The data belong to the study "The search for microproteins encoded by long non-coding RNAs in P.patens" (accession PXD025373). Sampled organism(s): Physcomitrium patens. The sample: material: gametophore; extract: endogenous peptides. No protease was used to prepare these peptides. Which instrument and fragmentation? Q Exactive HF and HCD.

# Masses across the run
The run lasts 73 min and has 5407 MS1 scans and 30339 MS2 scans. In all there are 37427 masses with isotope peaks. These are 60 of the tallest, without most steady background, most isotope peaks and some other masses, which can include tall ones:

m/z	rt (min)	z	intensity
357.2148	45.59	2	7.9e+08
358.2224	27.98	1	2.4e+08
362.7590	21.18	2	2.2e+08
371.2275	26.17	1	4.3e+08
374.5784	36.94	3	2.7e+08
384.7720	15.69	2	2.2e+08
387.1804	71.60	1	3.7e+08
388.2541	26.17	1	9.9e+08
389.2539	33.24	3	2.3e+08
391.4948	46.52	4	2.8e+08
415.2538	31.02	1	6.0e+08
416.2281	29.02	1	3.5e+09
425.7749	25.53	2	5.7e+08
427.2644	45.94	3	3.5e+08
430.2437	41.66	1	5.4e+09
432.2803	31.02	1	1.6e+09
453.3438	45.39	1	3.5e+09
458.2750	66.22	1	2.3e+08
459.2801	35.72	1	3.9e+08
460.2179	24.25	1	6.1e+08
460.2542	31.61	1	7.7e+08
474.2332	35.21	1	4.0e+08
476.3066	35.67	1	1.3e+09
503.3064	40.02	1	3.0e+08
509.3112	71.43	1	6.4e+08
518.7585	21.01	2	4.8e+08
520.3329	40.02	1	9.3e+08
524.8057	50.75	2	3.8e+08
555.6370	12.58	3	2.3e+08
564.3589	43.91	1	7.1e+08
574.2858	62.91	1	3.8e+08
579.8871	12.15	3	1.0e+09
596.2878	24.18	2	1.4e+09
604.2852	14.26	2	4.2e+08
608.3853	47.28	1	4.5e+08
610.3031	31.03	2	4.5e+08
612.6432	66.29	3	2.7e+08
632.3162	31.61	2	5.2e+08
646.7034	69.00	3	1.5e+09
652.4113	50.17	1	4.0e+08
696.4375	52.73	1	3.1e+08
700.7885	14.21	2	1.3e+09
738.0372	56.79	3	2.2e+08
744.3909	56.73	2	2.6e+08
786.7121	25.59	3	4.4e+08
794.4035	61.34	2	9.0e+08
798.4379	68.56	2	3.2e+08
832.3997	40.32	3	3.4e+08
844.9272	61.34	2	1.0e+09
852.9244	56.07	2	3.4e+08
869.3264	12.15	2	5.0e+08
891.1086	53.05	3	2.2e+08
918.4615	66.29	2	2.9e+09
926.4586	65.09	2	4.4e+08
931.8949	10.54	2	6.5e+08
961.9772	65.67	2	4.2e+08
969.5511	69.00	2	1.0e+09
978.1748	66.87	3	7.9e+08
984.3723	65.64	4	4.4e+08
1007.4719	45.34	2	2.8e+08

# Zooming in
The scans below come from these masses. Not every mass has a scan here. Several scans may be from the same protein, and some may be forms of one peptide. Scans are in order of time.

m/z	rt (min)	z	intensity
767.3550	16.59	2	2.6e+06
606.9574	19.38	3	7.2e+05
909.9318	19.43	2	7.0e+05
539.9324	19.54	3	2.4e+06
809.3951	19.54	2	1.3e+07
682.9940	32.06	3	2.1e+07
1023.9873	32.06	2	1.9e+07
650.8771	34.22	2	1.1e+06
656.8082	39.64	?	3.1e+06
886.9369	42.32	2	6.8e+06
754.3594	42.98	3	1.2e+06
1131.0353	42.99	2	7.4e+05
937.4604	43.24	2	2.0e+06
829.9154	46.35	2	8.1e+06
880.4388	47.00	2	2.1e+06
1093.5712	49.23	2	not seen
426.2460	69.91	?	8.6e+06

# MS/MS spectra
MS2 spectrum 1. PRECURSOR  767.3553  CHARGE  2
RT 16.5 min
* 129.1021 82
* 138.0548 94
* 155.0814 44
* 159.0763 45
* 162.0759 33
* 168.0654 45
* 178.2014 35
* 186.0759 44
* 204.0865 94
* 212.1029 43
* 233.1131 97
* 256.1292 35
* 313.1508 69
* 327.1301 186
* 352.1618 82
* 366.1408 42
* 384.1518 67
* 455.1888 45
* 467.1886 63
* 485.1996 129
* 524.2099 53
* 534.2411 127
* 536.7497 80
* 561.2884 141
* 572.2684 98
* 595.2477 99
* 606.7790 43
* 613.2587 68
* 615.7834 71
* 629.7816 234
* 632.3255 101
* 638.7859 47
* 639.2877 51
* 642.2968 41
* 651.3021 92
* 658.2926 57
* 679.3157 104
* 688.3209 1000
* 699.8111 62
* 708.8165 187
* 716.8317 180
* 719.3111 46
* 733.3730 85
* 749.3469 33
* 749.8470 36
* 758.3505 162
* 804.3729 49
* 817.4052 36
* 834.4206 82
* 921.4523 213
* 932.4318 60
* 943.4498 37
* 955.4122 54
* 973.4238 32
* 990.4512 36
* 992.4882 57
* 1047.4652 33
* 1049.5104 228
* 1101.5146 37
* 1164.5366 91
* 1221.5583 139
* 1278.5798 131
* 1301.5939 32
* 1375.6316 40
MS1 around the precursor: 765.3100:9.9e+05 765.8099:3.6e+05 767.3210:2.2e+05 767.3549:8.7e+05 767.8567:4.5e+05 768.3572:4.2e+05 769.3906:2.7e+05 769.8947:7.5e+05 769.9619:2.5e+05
Fragment assignments: 233.1131 is y2 +DV, 561.2884 is y5 +KEA, 632.3255 is y6 +A, 733.3730 is y7 +T, 834.4206 is y8 +T, 921.4523 is y9 +S, 992.4882 is y10 +A, 1049.5104 is y11 +G, 1164.5366 is y12 +D, 1221.5583 is y13 +G, 1278.5798 is y14 +G, 1375.6316 is y15 +P, 688.3209 is y15^2+, 716.8317 is y16^2+ +G, 159.0763 is b2 +TG, 256.1292 is b3 +P, 313.1508 is b4 +G, 485.1996 is b6 +GD, 613.2587 is b8 +GA, 973.4238 is b12, 1101.5146 is b13 +K, 615.7834 is b14^2+ +E, 1301.5939 is b15 +A, 651.3021 is b15^2+, 708.8165 is b16^2+ +D, 679.3157 is y15-18^2+, 352.1618 is b5-18, 467.1886 is b6-18, 524.2099 is b7-18, 595.2477 is b8-18, 955.4122 is b12-18, 606.7790 is b14-18^2+, 642.2968 is b15-18^2+, 699.8111 is b16-18^2+, 758.3505 is precursor-18^2+, 155.0814 is int(GP), 212.1029 is int(GPG), 327.1301 is int(PGGD), 384.1518 is int(PGGDG), 455.1888 is int(PGGDGA)
Possible identities:
1) TGPGGDGASTTAKEADV, near certain, 99%
Source protein: Uncharacterized protein (LOC112272658, A0A2K1IX92)

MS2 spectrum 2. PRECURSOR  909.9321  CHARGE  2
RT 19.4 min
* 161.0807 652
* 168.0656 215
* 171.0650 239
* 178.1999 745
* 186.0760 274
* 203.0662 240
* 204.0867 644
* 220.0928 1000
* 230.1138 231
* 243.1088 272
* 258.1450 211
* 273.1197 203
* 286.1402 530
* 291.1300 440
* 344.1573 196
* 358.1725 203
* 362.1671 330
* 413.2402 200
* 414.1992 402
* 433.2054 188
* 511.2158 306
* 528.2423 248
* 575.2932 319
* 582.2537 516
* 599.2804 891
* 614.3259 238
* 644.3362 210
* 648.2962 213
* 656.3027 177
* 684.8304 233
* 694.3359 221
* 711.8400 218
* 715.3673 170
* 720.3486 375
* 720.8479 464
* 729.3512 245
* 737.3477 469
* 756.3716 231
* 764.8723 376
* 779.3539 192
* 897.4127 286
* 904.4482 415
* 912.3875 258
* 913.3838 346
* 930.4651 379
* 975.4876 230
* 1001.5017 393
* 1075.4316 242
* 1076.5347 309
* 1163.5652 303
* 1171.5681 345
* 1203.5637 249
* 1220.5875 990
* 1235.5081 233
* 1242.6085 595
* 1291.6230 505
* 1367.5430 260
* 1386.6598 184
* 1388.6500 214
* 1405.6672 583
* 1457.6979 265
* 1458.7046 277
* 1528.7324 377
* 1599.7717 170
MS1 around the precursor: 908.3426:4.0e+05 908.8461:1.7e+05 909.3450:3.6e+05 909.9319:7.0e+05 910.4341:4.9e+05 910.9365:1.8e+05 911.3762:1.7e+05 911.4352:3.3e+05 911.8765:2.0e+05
Fragment assignments: 220.0928 is y2 +SN, 291.1300 is y3 +A, 362.1671 is y4 +A, 433.2054 is y5 +A, 648.2962 is y8 +AGS, 904.4482 is y10 +KQ, 975.4876 is y11 +A, 1076.5347 is y12 +T, 1163.5652 is y13 +S, 1220.5875 is y14 +G, 1291.6230 is y15 +A, 1405.6672 is y16 +N, 286.1402 is b3 +DGL, 414.1992 is b4 +Q, 528.2423 is b5 +N, 599.2804 is b6 +A, 656.3027 is b7 +G, 1171.5681 is b12, 1242.6085 is b13 +A, 1386.6598 is b15 +GS, 1457.6979 is b16 +A, 729.3512 is b16^2+, 1528.7324 is b17 +A, 764.8723 is b17^2+, 1599.7717 is b18 +A, 203.0662 is y2-17, 273.1197 is y3-18, 344.1573 is y4-18, 1203.5637 is y14-17, 1388.6500 is y16-17, 694.3359 is y16-18^2+, 511.2158 is b5-17, 582.2537 is b6-17, 897.4127 is b10-18, 684.8304 is b15-18^2+, 720.3486 is b16-18^2+, 258.1450 is a3, 230.1138 is int(SAA), 243.1088 is int(QN), 720.8479 is b16-18^2+ iso1, 1458.7046 is b16 iso1
Possible identities:
1) DGLQNAGSTAKQAGSAAASN, near certain, 99%
Source protein: Uncharacterized protein (LOC112272658, A0A2K1IX92)

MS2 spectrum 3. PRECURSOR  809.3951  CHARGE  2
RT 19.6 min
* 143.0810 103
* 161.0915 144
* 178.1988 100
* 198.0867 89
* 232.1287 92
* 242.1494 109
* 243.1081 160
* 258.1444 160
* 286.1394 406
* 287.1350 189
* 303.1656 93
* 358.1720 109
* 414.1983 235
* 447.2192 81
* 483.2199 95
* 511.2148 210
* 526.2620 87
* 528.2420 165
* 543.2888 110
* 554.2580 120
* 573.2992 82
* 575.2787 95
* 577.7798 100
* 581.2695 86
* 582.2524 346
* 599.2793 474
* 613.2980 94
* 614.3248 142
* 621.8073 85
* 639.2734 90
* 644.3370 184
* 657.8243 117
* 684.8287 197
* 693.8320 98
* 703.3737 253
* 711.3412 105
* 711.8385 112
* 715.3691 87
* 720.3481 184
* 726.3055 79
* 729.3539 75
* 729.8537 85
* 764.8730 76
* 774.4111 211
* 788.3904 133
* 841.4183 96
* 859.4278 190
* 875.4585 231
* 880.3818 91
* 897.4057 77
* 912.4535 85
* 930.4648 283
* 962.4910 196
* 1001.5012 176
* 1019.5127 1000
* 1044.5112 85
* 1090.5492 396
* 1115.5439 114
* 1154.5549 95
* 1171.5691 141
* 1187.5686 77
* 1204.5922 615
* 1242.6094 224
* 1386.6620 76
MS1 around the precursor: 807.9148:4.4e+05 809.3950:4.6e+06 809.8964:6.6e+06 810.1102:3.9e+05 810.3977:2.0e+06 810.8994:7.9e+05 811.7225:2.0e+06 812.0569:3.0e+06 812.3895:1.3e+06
Relative to scan 2, the neutral mass is about 201.07 Da lighter. The peaks in common include scan 2's b4, b5, b6, b12, b13, b15, b16^2+ and b17^2+. Moved by the same mass: scan 2's y4 to 161.0915 (y2 here), y5 to 232.1287 (y3 here), y8 to 447.2192 (y6 here), y10 to 703.3737 (y8 here), y11 to 774.4111 (y9 here).
Fragment assignments: 161.0915 is y2 +AA, 232.1287 is y3 +A, 447.2192 is y6 +AGS, 575.2787 is y7 +Q, 703.3737 is y8 +K, 774.4111 is y9 +A, 875.4585 is y10 +T, 962.4910 is y11 +S, 1019.5127 is y12 +G, 1090.5492 is y13 +A, 1204.5922 is y14 +N, 286.1394 is b3 +DGL, 414.1983 is b4 +Q, 528.2420 is b5 +N, 599.2793 is b6 +A, 1171.5691 is b12, 1242.6094 is b13 +A, 621.8073 is b13^2+, 1386.6620 is b15 +GS, 693.8320 is b15^2+, 729.3539 is b16^2+ +A, 764.8730 is b17^2+ +A, 143.0810 is y2-18, 358.1720 is y5-18, 1001.5012 is y12-18, 1187.5686 is y14-17, 657.8243 is y15-18^2+, 511.2148 is b5-17, 581.2695 is b6-18, 582.2524 is b6-17, 639.2734 is b7-17, 726.3055 is b8-17, 897.4057 is b10-18, 1154.5549 is b12-17, 577.7798 is b12-17^2+, 613.2980 is b13-17^2+, 684.8287 is b15-18^2+, 720.3481 is b16-18^2+, 258.1444 is a3, 242.1494 is int(LQ), 243.1081 is int(QN), 287.1350 is int(AGSA), 729.8537 is b16^2+ iso1
Possible identities:
1) DGLQNAGSTAKQAGSAAA, near certain, 99%
Source protein: Uncharacterized protein (LOC112272658, A0A2K1IX92)

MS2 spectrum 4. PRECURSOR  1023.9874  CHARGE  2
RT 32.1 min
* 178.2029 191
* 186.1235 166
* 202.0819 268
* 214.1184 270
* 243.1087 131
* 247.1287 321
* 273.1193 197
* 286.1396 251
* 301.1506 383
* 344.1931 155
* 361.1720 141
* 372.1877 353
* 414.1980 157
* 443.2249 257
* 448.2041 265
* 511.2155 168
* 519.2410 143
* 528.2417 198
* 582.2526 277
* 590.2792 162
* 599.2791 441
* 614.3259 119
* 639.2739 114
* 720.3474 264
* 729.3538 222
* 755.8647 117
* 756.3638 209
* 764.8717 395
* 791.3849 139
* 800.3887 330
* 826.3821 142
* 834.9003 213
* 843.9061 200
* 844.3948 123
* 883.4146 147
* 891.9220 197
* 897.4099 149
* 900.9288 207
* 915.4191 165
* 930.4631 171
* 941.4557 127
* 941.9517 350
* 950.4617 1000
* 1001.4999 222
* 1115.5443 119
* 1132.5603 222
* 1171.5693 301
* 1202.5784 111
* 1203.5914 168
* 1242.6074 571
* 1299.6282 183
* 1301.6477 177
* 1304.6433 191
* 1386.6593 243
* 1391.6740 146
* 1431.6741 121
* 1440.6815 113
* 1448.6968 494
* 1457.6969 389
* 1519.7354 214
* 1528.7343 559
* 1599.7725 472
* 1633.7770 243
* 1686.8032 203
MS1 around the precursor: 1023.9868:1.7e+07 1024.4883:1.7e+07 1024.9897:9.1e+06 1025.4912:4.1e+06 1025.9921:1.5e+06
Compared with scan 2, this peptide measures about 228.11 Da heavier. Recurring here: that scan's b12, b13, b15, b16, b16^2+, b17, b17^2+ and b18. Moved by the same mass: scan 2's y2 to 448.2041 (y4 here), y3 to 519.2410 (y5 here), y4 to 590.2792 (y6 here), y10 to 1132.5603 (y12 here), y11 to 1203.5914 (y13 here).
Fragment assignments: 247.1287 is y2 +VE, 361.1720 is y3 +N, 448.2041 is y4 +S, 519.2410 is y5 +A, 590.2792 is y6 +A, 1132.5603 is y12, 1203.5914 is y13 +A, 1304.6433 is y14 +T, 1391.6740 is y15 +S, 1448.6968 is y16 +G, 1519.7354 is y17 +A, 1633.7770 is y18 +N, 286.1396 is b3 +DGL, 414.1980 is b4 +Q, 528.2417 is b5 +N, 599.2791 is b6 +A, 915.4191 is b10, 1171.5693 is b12 +KQ, 1242.6074 is b13 +A, 1299.6282 is b14 +G, 1386.6593 is b15 +S, 1457.6969 is b16 +A, 729.3538 is b16^2+, 1528.7343 is b17 +A, 764.8717 is b17^2+, 1599.7725 is b18 +A, 800.3887 is b18^2+, 1686.8032 is b19 +S, 843.9061 is b19^2+, 900.9288 is b20^2+ +N, 950.4617 is b21^2+ +V, 1431.6741 is y16-17, 511.2155 is b5-17, 582.2526 is b6-17, 639.2739 is b7-17, 897.4099 is b10-18, 1440.6815 is b16-17, 720.3474 is b16-18^2+, 755.8647 is b17-18^2+, 756.3638 is b17-17^2+, 791.3849 is b18-18^2+, 834.9003 is b19-18^2+, 891.9220 is b20-18^2+, 941.4557 is b21-18^2+, 941.9517 is b21-17^2+, 186.1235 is int(NV-28), 202.0819 is int(SN), 214.1184 is int(NV), 243.1087 is int(QN), 273.1193 is int(ASN), 301.1506 is int(SNV), 372.1877 is int(ASNV)
Possible identities:
1) DGLQNAGSTAKQAGSAAASNVE, near certain, 99%
Source protein: Uncharacterized protein (LOC112272658, A0A2K1IX92)

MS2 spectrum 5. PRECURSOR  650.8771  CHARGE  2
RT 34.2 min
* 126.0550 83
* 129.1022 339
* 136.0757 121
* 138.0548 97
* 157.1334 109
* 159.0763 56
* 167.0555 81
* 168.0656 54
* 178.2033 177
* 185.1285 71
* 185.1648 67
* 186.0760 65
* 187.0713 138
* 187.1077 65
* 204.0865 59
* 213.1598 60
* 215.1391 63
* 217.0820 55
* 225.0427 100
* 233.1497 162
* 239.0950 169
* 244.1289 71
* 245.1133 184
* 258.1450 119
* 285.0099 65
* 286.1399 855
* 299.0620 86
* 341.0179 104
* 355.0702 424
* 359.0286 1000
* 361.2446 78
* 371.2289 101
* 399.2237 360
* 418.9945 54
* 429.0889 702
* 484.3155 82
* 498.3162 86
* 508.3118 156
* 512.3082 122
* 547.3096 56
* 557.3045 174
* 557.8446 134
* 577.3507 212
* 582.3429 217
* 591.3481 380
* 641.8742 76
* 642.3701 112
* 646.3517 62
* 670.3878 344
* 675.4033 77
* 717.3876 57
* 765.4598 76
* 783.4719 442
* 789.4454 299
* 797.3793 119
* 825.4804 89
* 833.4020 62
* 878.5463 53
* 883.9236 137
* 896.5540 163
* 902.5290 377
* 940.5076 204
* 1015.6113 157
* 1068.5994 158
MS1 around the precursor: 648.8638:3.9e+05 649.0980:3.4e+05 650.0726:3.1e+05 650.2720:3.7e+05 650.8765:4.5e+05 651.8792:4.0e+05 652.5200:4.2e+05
Fragment assignments: 233.1497 is y2 +LT, 361.2446 is y3 +K, 547.3096 is y5 +AD, 675.4033 is y6 +K, 789.4454 is y7 +N, 902.5290 is y8 +L, 1015.6113 is y9 +L, 508.3118 is y9^2+, 557.8446 is y10^2+ +V, 187.0713 is b2 +AD, 286.1399 is b3 +V, 399.2237 is b4 +L, 512.3082 is b5 +L, 825.4804 is b8 +NKA, 940.5076 is b9 +D, 1068.5994 is b10 +K, 591.3481 is b11^2+ +L, 215.1391 is y2-18, 582.3429 is b11-18^2+, 159.0763 is a2, 258.1450 is a3, 371.2289 is a4, 484.3155 is a5, 641.8742 is precursor-18^2+, 642.3701 is precursor-17^2+, 185.1648 is int(VL-28), 213.1598 is int(VL), 244.1289 is int(DK)
Possible identities:
1) ADVLLNKADKLT, near certain, 99%
Source protein: Uncharacterized protein (LOC112272658, A0A2K1IX92)

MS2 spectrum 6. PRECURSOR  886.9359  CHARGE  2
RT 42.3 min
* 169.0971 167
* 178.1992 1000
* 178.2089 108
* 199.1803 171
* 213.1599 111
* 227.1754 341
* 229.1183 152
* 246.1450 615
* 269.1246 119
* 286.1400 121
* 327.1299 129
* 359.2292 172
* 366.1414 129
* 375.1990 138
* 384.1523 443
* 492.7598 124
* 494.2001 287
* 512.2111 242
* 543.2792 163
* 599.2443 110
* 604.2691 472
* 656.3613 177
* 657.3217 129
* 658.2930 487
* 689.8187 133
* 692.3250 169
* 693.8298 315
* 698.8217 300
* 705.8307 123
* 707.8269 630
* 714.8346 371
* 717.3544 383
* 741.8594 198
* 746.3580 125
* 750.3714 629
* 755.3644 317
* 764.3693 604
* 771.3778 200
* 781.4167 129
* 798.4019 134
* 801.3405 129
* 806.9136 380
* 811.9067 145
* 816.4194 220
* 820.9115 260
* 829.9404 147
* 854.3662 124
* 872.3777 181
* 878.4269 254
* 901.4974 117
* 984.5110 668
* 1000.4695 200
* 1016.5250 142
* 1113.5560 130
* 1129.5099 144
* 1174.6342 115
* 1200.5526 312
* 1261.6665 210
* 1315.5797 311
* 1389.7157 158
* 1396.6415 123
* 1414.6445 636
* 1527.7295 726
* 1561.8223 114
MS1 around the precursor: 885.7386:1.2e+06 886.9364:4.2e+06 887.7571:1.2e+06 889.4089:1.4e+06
Fragment assignments: 246.1450 is y2 +LN, 359.2292 is y3 +L, 901.4974 is y8, 1174.6342 is y11 +TTA, 1261.6665 is y12 +S, 1389.7157 is y14 +GA, 269.1246 is b4, 384.1523 is b5 +D, 512.2111 is b7 +GA, 599.2443 is b8 +S, 801.3405 is b10 +TT, 872.3777 is b11 +A, 1000.4695 is b12 +K, 1129.5099 is b13 +E, 1200.5526 is b14 +A, 1315.5797 is b15 +D, 658.2930 is b15^2+, 1414.6445 is b16 +V, 707.8269 is b16^2+, 1527.7295 is b17 +L, 764.3693 is b17^2+, 820.9115 is b18^2+ +L, 229.1183 is y2-17, 366.1414 is b5-18, 494.2001 is b7-18, 854.3662 is b11-18, 1396.6415 is b16-18, 698.8217 is b16-18^2+, 755.3644 is b17-18^2+, 811.9067 is b18-18^2+, 878.4269 is precursor-17^2+, 199.1803 is int(LL-28), 213.1599 is int(VL), 227.1754 is int(LL), 286.1400 is int(ADV), 327.1299 is int(PGGD)
Possible identities:
1) GPGGDGASTTAKEADVLLN, near certain, 98%
Source protein: Uncharacterized protein (LOC112272658, A0A2K1IX92)

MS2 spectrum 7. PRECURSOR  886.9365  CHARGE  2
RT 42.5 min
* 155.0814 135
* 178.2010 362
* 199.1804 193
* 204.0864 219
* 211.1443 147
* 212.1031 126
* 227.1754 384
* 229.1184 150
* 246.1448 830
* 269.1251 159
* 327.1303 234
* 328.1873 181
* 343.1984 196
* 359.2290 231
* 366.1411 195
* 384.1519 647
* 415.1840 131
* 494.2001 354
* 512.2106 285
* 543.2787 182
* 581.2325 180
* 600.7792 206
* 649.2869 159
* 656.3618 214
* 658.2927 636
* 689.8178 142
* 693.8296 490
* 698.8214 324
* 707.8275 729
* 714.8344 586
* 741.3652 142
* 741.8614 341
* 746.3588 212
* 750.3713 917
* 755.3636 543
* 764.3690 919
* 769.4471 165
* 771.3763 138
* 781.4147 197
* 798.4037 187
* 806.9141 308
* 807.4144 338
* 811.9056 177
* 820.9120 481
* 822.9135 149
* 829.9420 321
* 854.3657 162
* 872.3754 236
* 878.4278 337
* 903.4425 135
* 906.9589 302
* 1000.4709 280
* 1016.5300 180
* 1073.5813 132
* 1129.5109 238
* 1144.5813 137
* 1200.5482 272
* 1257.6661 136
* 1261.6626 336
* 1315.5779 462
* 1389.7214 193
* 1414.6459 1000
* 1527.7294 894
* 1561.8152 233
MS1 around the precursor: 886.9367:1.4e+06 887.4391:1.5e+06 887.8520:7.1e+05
Same precursor as scan 6 and at about the same time. Recurring here: scan 6's b16^2+, b17, b17^2+, b18^2+, y2, y3, y12 and y14.
Fragment assignments: 246.1448 is y2 +LN, 359.2290 is y3 +L, 1073.5813 is y10, 1261.6626 is y12 +ST, 1389.7214 is y14 +GA, 155.0814 is b2 +GP, 212.1031 is b3 +G, 269.1251 is b4 +G, 384.1519 is b5 +D, 512.2106 is b7 +GA, 872.3754 is b11, 1000.4709 is b12 +K, 1129.5109 is b13 +E, 1200.5482 is b14 +A, 600.7792 is b14^2+, 1315.5779 is b15 +D, 658.2927 is b15^2+, 1414.6459 is b16 +V, 707.8275 is b16^2+, 1527.7294 is b17 +L, 764.3690 is b17^2+, 820.9120 is b18^2+ +L, 229.1184 is y2-17, 366.1411 is b5-18, 494.2001 is b7-18, 581.2325 is b8-18, 854.3657 is b11-18, 649.2869 is b15-18^2+, 698.8214 is b16-18^2+, 755.3636 is b17-18^2+, 811.9056 is b18-18^2+, 878.4278 is precursor-17^2+, 199.1804 is int(LL-28), 227.1754 is int(LL), 327.1303 is int(PGGD), 328.1873 is int(DVL), 415.1840 is int(EADV)
Possible identities:
1) GPGGDGASTTAKEADVLLN, near certain, 99%
Source protein: Uncharacterized protein (LOC112272658, A0A2K1IX92)

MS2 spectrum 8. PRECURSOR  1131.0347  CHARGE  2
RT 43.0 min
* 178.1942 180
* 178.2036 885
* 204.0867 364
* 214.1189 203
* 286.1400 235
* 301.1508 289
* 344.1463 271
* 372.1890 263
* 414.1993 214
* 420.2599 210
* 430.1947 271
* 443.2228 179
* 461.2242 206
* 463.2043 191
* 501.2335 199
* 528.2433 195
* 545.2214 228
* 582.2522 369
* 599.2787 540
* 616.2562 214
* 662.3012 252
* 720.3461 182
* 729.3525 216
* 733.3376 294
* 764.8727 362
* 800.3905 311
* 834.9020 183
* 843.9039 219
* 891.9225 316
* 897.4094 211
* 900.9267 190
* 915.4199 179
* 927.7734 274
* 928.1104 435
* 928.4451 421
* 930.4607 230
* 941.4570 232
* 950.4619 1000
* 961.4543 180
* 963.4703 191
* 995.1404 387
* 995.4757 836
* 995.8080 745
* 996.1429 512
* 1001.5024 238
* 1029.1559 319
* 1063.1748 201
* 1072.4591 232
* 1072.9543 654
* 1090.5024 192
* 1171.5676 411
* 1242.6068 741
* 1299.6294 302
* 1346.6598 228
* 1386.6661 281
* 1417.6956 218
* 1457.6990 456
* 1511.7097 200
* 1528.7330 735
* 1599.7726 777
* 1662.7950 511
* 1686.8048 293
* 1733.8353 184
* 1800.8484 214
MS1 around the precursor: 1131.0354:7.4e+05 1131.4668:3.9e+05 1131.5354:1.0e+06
Compared with scan 4, the neutral mass is about 214.09 Da heavier. Shared peaks include scan 4's b17, b17^2+, b18, b18^2+, b19, b19^2+, b20^2+ and b21^2+. Moved by the same mass: that scan's y2 to 461.2242 (y4 here), y4 to 662.3012 (y6 here), y5 to 733.3376 (y7 here), y12 to 1346.6598 (y14 here), y13 to 1417.6956 (y15 here).
Fragment assignments: 461.2242 is y4, 662.3012 is y6 +SN, 733.3376 is y7 +A, 1090.5024 is y12, 1346.6598 is y14 +KQ, 1417.6956 is y15 +A, 1662.7950 is y18 +GST, 1733.8353 is y19 +A, 286.1400 is b3 +DGL, 414.1993 is b4 +Q, 528.2433 is b5 +N, 599.2787 is b6 +A, 915.4199 is b10, 1171.5676 is b12 +KQ, 1242.6068 is b13 +A, 1299.6294 is b14 +G, 1386.6661 is b15 +S, 1457.6990 is b16 +A, 729.3525 is b16^2+, 1528.7330 is b17 +A, 764.8727 is b17^2+, 1599.7726 is b18 +A, 800.3905 is b18^2+, 1686.8048 is b19 +S, 843.9039 is b19^2+, 1800.8484 is b20 +N, 900.9267 is b20^2+, 950.4619 is b21^2+ +V, 344.1463 is y3-18, 582.2522 is b6-17, 897.4094 is b10-18, 720.3461 is b16-18^2+, 1511.7097 is b17-17, 834.9020 is b19-18^2+, 891.9225 is b20-18^2+, 941.4570 is b21-18^2+, 214.1189 is int(NV), 301.1508 is int(SNV), 372.1890 is int(ASNV), 430.1947 is int(SNVE)
Possible identities:
1) DGLQNAGSTAKQAGSAAASNVEDV, near certain, 99%
Source protein: Uncharacterized protein (LOC112272658, A0A2K1IX92)

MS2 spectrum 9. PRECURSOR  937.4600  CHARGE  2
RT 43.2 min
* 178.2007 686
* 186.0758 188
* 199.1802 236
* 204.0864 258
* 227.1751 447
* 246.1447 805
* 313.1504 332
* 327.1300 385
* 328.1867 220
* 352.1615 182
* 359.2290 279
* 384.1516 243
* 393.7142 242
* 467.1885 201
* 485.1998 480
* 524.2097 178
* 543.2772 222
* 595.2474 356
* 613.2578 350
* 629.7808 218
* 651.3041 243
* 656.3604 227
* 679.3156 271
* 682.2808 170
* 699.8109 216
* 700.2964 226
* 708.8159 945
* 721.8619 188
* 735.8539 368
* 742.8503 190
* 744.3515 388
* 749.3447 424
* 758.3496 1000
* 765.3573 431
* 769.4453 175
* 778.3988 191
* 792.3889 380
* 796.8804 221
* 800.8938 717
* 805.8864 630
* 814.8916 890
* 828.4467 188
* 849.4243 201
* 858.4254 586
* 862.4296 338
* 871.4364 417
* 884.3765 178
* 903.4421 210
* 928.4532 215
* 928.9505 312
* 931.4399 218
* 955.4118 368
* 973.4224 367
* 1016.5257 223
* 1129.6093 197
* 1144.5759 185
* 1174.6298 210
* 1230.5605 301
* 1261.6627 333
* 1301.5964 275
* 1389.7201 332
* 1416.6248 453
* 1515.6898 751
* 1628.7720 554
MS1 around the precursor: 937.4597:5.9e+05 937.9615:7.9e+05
Compared with scan 7, the neutral mass is about 101.05 Da heavier. The peaks in common include scan 7's y2, y3, y12 and y14. Shifted by that mass: that scan's b3 to 313.1504 (b4 here), b5 to 485.1998 (b6 here), b7 to 613.2578 (b8 here), b11 to 973.4224 (b12 here), b13 to 1230.5605 (b14 here).
Fragment assignments: 246.1447 is y2 +LN, 359.2290 is y3 +L, 1174.6298 is y11, 1261.6627 is y12 +S, 1389.7201 is y14 +GA, 858.4254 is y18^2+, 313.1504 is b4, 485.1998 is b6 +GD, 613.2578 is b8 +GA, 700.2964 is b9 +S, 973.4224 is b12 +TTA, 1230.5605 is b14 +KE, 1301.5964 is b15 +A, 651.3041 is b15^2+, 1416.6248 is b16 +D, 708.8159 is b16^2+, 1515.6898 is b17 +V, 758.3496 is b17^2+, 1628.7720 is b18 +L, 814.8916 is b18^2+, 871.4364 is b19^2+ +L, 800.8938 is y17-18^2+, 849.4243 is y18-18^2+, 352.1615 is b5-18, 467.1885 is b6-18, 524.2097 is b7-18, 595.2474 is b8-18, 682.2808 is b9-18, 884.3765 is b11-18, 955.4118 is b12-18, 699.8109 is b16-18^2+, 749.3447 is b17-18^2+, 805.8864 is b18-18^2+, 862.4296 is b19-18^2+, 928.4532 is precursor-18^2+, 928.9505 is precursor-17^2+, 199.1802 is int(LL-28), 227.1751 is int(LL), 327.1300 is int(PGGD), 328.1867 is int(DVL), 384.1516 is int(PGGDG)
Possible identities:
1) TGPGGDGASTTAKEADVLLN, near certain, 99%
Source protein: Uncharacterized protein (LOC112272658, A0A2K1IX92)

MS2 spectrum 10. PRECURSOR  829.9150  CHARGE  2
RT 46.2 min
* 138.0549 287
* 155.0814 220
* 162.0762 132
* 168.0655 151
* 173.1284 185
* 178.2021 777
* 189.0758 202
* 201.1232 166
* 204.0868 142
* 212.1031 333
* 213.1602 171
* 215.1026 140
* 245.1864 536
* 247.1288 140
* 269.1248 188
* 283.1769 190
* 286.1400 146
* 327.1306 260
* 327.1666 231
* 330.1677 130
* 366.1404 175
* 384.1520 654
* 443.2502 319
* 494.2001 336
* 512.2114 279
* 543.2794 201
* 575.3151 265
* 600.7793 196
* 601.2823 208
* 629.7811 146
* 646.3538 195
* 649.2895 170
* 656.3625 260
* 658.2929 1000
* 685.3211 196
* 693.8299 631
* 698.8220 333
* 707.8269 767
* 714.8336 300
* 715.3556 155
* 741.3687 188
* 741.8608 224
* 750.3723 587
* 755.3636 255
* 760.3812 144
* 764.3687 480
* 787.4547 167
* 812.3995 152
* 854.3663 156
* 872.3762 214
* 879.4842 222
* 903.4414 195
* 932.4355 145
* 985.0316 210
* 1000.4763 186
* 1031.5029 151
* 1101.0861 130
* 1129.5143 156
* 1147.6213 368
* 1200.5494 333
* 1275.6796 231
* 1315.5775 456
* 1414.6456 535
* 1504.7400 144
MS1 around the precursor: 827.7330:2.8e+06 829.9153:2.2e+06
Relative to scan 6, the neutral mass is about 114.04 Da lighter. The peaks in common include that scan's b12, b13, b14, b15, b15^2+, b16, b16^2+ and b17^2+. Shifted by that mass: scan 6's y3 to 245.1864 (y2 here), y8 to 787.4547 (y7 here), y12 to 1147.6213 (y11 here), y14 to 1275.6796 (y13 here).
Fragment assignments: 245.1864 is y2 +LL, 787.4547 is y7, 1147.6213 is y11, 1275.6796 is y13 +GA, 1504.7400 is y16 +GGD, 155.0814 is b2 +GP, 212.1031 is b3 +G, 269.1248 is b4 +G, 384.1520 is b5 +D, 512.2114 is b7 +GA, 872.3762 is b11, 1000.4763 is b12 +K, 1129.5143 is b13 +E, 1200.5494 is b14 +A, 600.7793 is b14^2+, 1315.5775 is b15 +D, 658.2929 is b15^2+, 1414.6456 is b16 +V, 707.8269 is b16^2+, 764.3687 is b17^2+ +L, 366.1404 is b5-18, 494.2001 is b7-18, 854.3663 is b11-18, 649.2895 is b15-18^2+, 698.8220 is b16-18^2+, 755.3636 is b17-18^2+, 213.1602 is int(VL), 215.1026 is int(DV), 286.1400 is int(ADV), 327.1306 is int(PGGD), 601.2823 is b14^2+ iso1
Possible identities:
1) GPGGDGASTTAKEADVLL, near certain, 99%
Source protein: Uncharacterized protein (LOC112272658, A0A2K1IX92)

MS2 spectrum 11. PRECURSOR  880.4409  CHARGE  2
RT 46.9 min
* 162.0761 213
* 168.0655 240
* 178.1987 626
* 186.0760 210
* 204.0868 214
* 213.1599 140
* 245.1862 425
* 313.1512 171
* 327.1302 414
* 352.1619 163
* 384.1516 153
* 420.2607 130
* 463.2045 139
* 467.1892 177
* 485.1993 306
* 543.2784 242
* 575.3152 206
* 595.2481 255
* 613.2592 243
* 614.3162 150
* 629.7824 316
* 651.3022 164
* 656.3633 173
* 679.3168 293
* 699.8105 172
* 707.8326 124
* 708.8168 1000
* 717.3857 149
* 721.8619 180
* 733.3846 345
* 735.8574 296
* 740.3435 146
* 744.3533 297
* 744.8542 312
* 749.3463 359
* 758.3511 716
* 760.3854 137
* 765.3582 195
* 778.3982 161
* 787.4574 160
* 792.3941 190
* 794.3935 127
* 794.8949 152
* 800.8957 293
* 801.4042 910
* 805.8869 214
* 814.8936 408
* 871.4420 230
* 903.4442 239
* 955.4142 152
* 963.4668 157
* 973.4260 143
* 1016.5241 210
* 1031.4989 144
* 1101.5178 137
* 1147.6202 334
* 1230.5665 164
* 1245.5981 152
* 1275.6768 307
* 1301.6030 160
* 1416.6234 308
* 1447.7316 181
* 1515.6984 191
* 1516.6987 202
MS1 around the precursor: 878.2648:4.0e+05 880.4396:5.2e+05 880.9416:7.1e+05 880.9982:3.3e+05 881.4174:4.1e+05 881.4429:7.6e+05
Compared with scan 10, the neutral mass is about 101.05 Da heavier. Shared peaks include scan 10's y2, y7, y11 and y13. Moved by the same mass: scan 10's b3 to 313.1512 (b4 here), b5 to 485.1993 (b6 here), b7 to 613.2592 (b8 here), b11 to 973.4260 (b12 here), b12 to 1101.5178 (b13 here).
Fragment assignments: 245.1862 is y2 +LL, 787.4574 is y7, 1147.6202 is y11, 1275.6768 is y13 +GA, 1447.7316 is y15 +GD, 801.4042 is y17^2+ +PG, 313.1512 is b4, 485.1993 is b6 +GD, 613.2592 is b8 +GA, 973.4260 is b12, 1101.5178 is b13 +K, 1230.5665 is b14 +E, 1301.6030 is b15 +A, 651.3022 is b15^2+, 1416.6234 is b16 +D, 708.8168 is b16^2+, 1515.6984 is b17 +V, 758.3511 is b17^2+, 814.8936 is b18^2+ +L, 792.3941 is y17-18^2+, 352.1619 is b5-18, 467.1892 is b6-18, 595.2481 is b8-18, 955.4142 is b12-18, 699.8105 is b16-18^2+, 749.3463 is b17-18^2+, 805.8869 is b18-18^2+, 871.4420 is precursor-18^2+, 213.1599 is int(VL), 327.1302 is int(PGGD), 384.1516 is int(PGGDG), 1516.6987 is b17 iso1
Possible identities:
1) TGPGGDGASTTAKEADVLL, near certain, 99%
Source protein: Uncharacterized protein (LOC112272658, A0A2K1IX92)

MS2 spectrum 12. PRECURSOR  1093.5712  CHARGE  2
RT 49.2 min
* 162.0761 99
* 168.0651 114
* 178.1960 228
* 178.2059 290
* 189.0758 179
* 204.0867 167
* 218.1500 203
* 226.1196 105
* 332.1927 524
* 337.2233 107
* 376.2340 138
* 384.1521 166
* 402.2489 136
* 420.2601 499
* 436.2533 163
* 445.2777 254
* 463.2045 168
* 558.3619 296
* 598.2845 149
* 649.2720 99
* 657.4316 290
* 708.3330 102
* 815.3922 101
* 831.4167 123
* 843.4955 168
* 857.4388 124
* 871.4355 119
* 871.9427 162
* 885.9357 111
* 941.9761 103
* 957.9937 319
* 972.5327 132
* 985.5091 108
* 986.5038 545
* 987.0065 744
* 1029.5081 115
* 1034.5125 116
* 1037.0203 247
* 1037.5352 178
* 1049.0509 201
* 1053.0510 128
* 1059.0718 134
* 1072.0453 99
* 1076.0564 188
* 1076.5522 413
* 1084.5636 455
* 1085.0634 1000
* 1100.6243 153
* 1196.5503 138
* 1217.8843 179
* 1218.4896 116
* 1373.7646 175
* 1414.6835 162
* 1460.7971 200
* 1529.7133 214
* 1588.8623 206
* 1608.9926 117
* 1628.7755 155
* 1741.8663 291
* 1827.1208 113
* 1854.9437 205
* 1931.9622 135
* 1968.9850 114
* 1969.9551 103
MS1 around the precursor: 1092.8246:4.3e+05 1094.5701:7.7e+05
Fragment assignments: 218.1500 is y2 +KA, 332.1927 is y3 +N, 445.2777 is y4 +L, 558.3619 is y5 +L, 657.4316 is y6 +V, 843.4955 is y8 +AD, 972.5327 is y9 +E, 1100.6243 is y10 +K, 1373.7646 is y13 +TTA, 1460.7971 is y14 +S, 1588.8623 is y16 +GA, 957.9937 is y20^2+, 986.5038 is y21^2+ +G, 1037.0203 is y22^2+ +T, 598.2845 is b7, 1414.6835 is b16, 1529.7133 is b17 +D, 1628.7755 is b18 +V, 1741.8663 is b19 +L, 871.4355 is b19^2+, 1854.9437 is b20 +L, 1968.9850 is b21 +N, 1049.0509 is b22^2+ +K, 871.9427 is y18-18^2+, 708.3330 is b9-18, 1084.5636 is precursor-18^2+, 1085.0634 is precursor-17^2+, 384.1521 is int(PGGDG), 987.0065 is y21^2+ iso1
Possible identities:
1) LTGPGGDGASTTAKEADVLLNKA, near certain, 99%
Source protein: Uncharacterized protein (LOC112272658, A0A2K1IX92)

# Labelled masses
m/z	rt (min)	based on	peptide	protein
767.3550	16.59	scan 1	TGPGGDGASTTAKEADV	Uncharacterized protein (A0A2K1IX92)
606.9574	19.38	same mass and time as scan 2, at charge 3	DGLQNAGSTAKQAGSAAASN	Uncharacterized protein (A0A2K1IX92)
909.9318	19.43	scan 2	DGLQNAGSTAKQAGSAAASN	Uncharacterized protein (A0A2K1IX92)
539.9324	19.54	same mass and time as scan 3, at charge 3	DGLQNAGSTAKQAGSAAA	Uncharacterized protein (A0A2K1IX92)
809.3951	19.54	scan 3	DGLQNAGSTAKQAGSAAA	Uncharacterized protein (A0A2K1IX92)
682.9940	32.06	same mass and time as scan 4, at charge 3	DGLQNAGSTAKQAGSAAASNVE	Uncharacterized protein (A0A2K1IX92)
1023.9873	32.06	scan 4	DGLQNAGSTAKQAGSAAASNVE	Uncharacterized protein (A0A2K1IX92)
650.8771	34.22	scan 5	ADVLLNKADKLT	Uncharacterized protein (A0A2K1IX92)
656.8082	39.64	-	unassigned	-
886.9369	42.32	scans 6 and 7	GPGGDGASTTAKEADVLLN	Uncharacterized protein (A0A2K1IX92)
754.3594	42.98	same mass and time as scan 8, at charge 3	DGLQNAGSTAKQAGSAAASNVEDV	Uncharacterized protein (A0A2K1IX92)
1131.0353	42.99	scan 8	DGLQNAGSTAKQAGSAAASNVEDV	Uncharacterized protein (A0A2K1IX92)
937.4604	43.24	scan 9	TGPGGDGASTTAKEADVLLN	Uncharacterized protein (A0A2K1IX92)
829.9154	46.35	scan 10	GPGGDGASTTAKEADVLL	Uncharacterized protein (A0A2K1IX92)
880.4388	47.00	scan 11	TGPGGDGASTTAKEADVLL	Uncharacterized protein (A0A2K1IX92)
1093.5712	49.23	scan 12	LTGPGGDGASTTAKEADVLLNKA	Uncharacterized protein (A0A2K1IX92)
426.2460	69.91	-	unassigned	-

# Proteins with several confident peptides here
- Scans 1, 2, 3, 4, 5, 6, 7, 8, 9, 10, 11 and 12: 11 peptides of Uncharacterized protein (LOC112272658, A0A2K1IX92). These scans cover residues 93-119 and 129-152 of its 278 residues.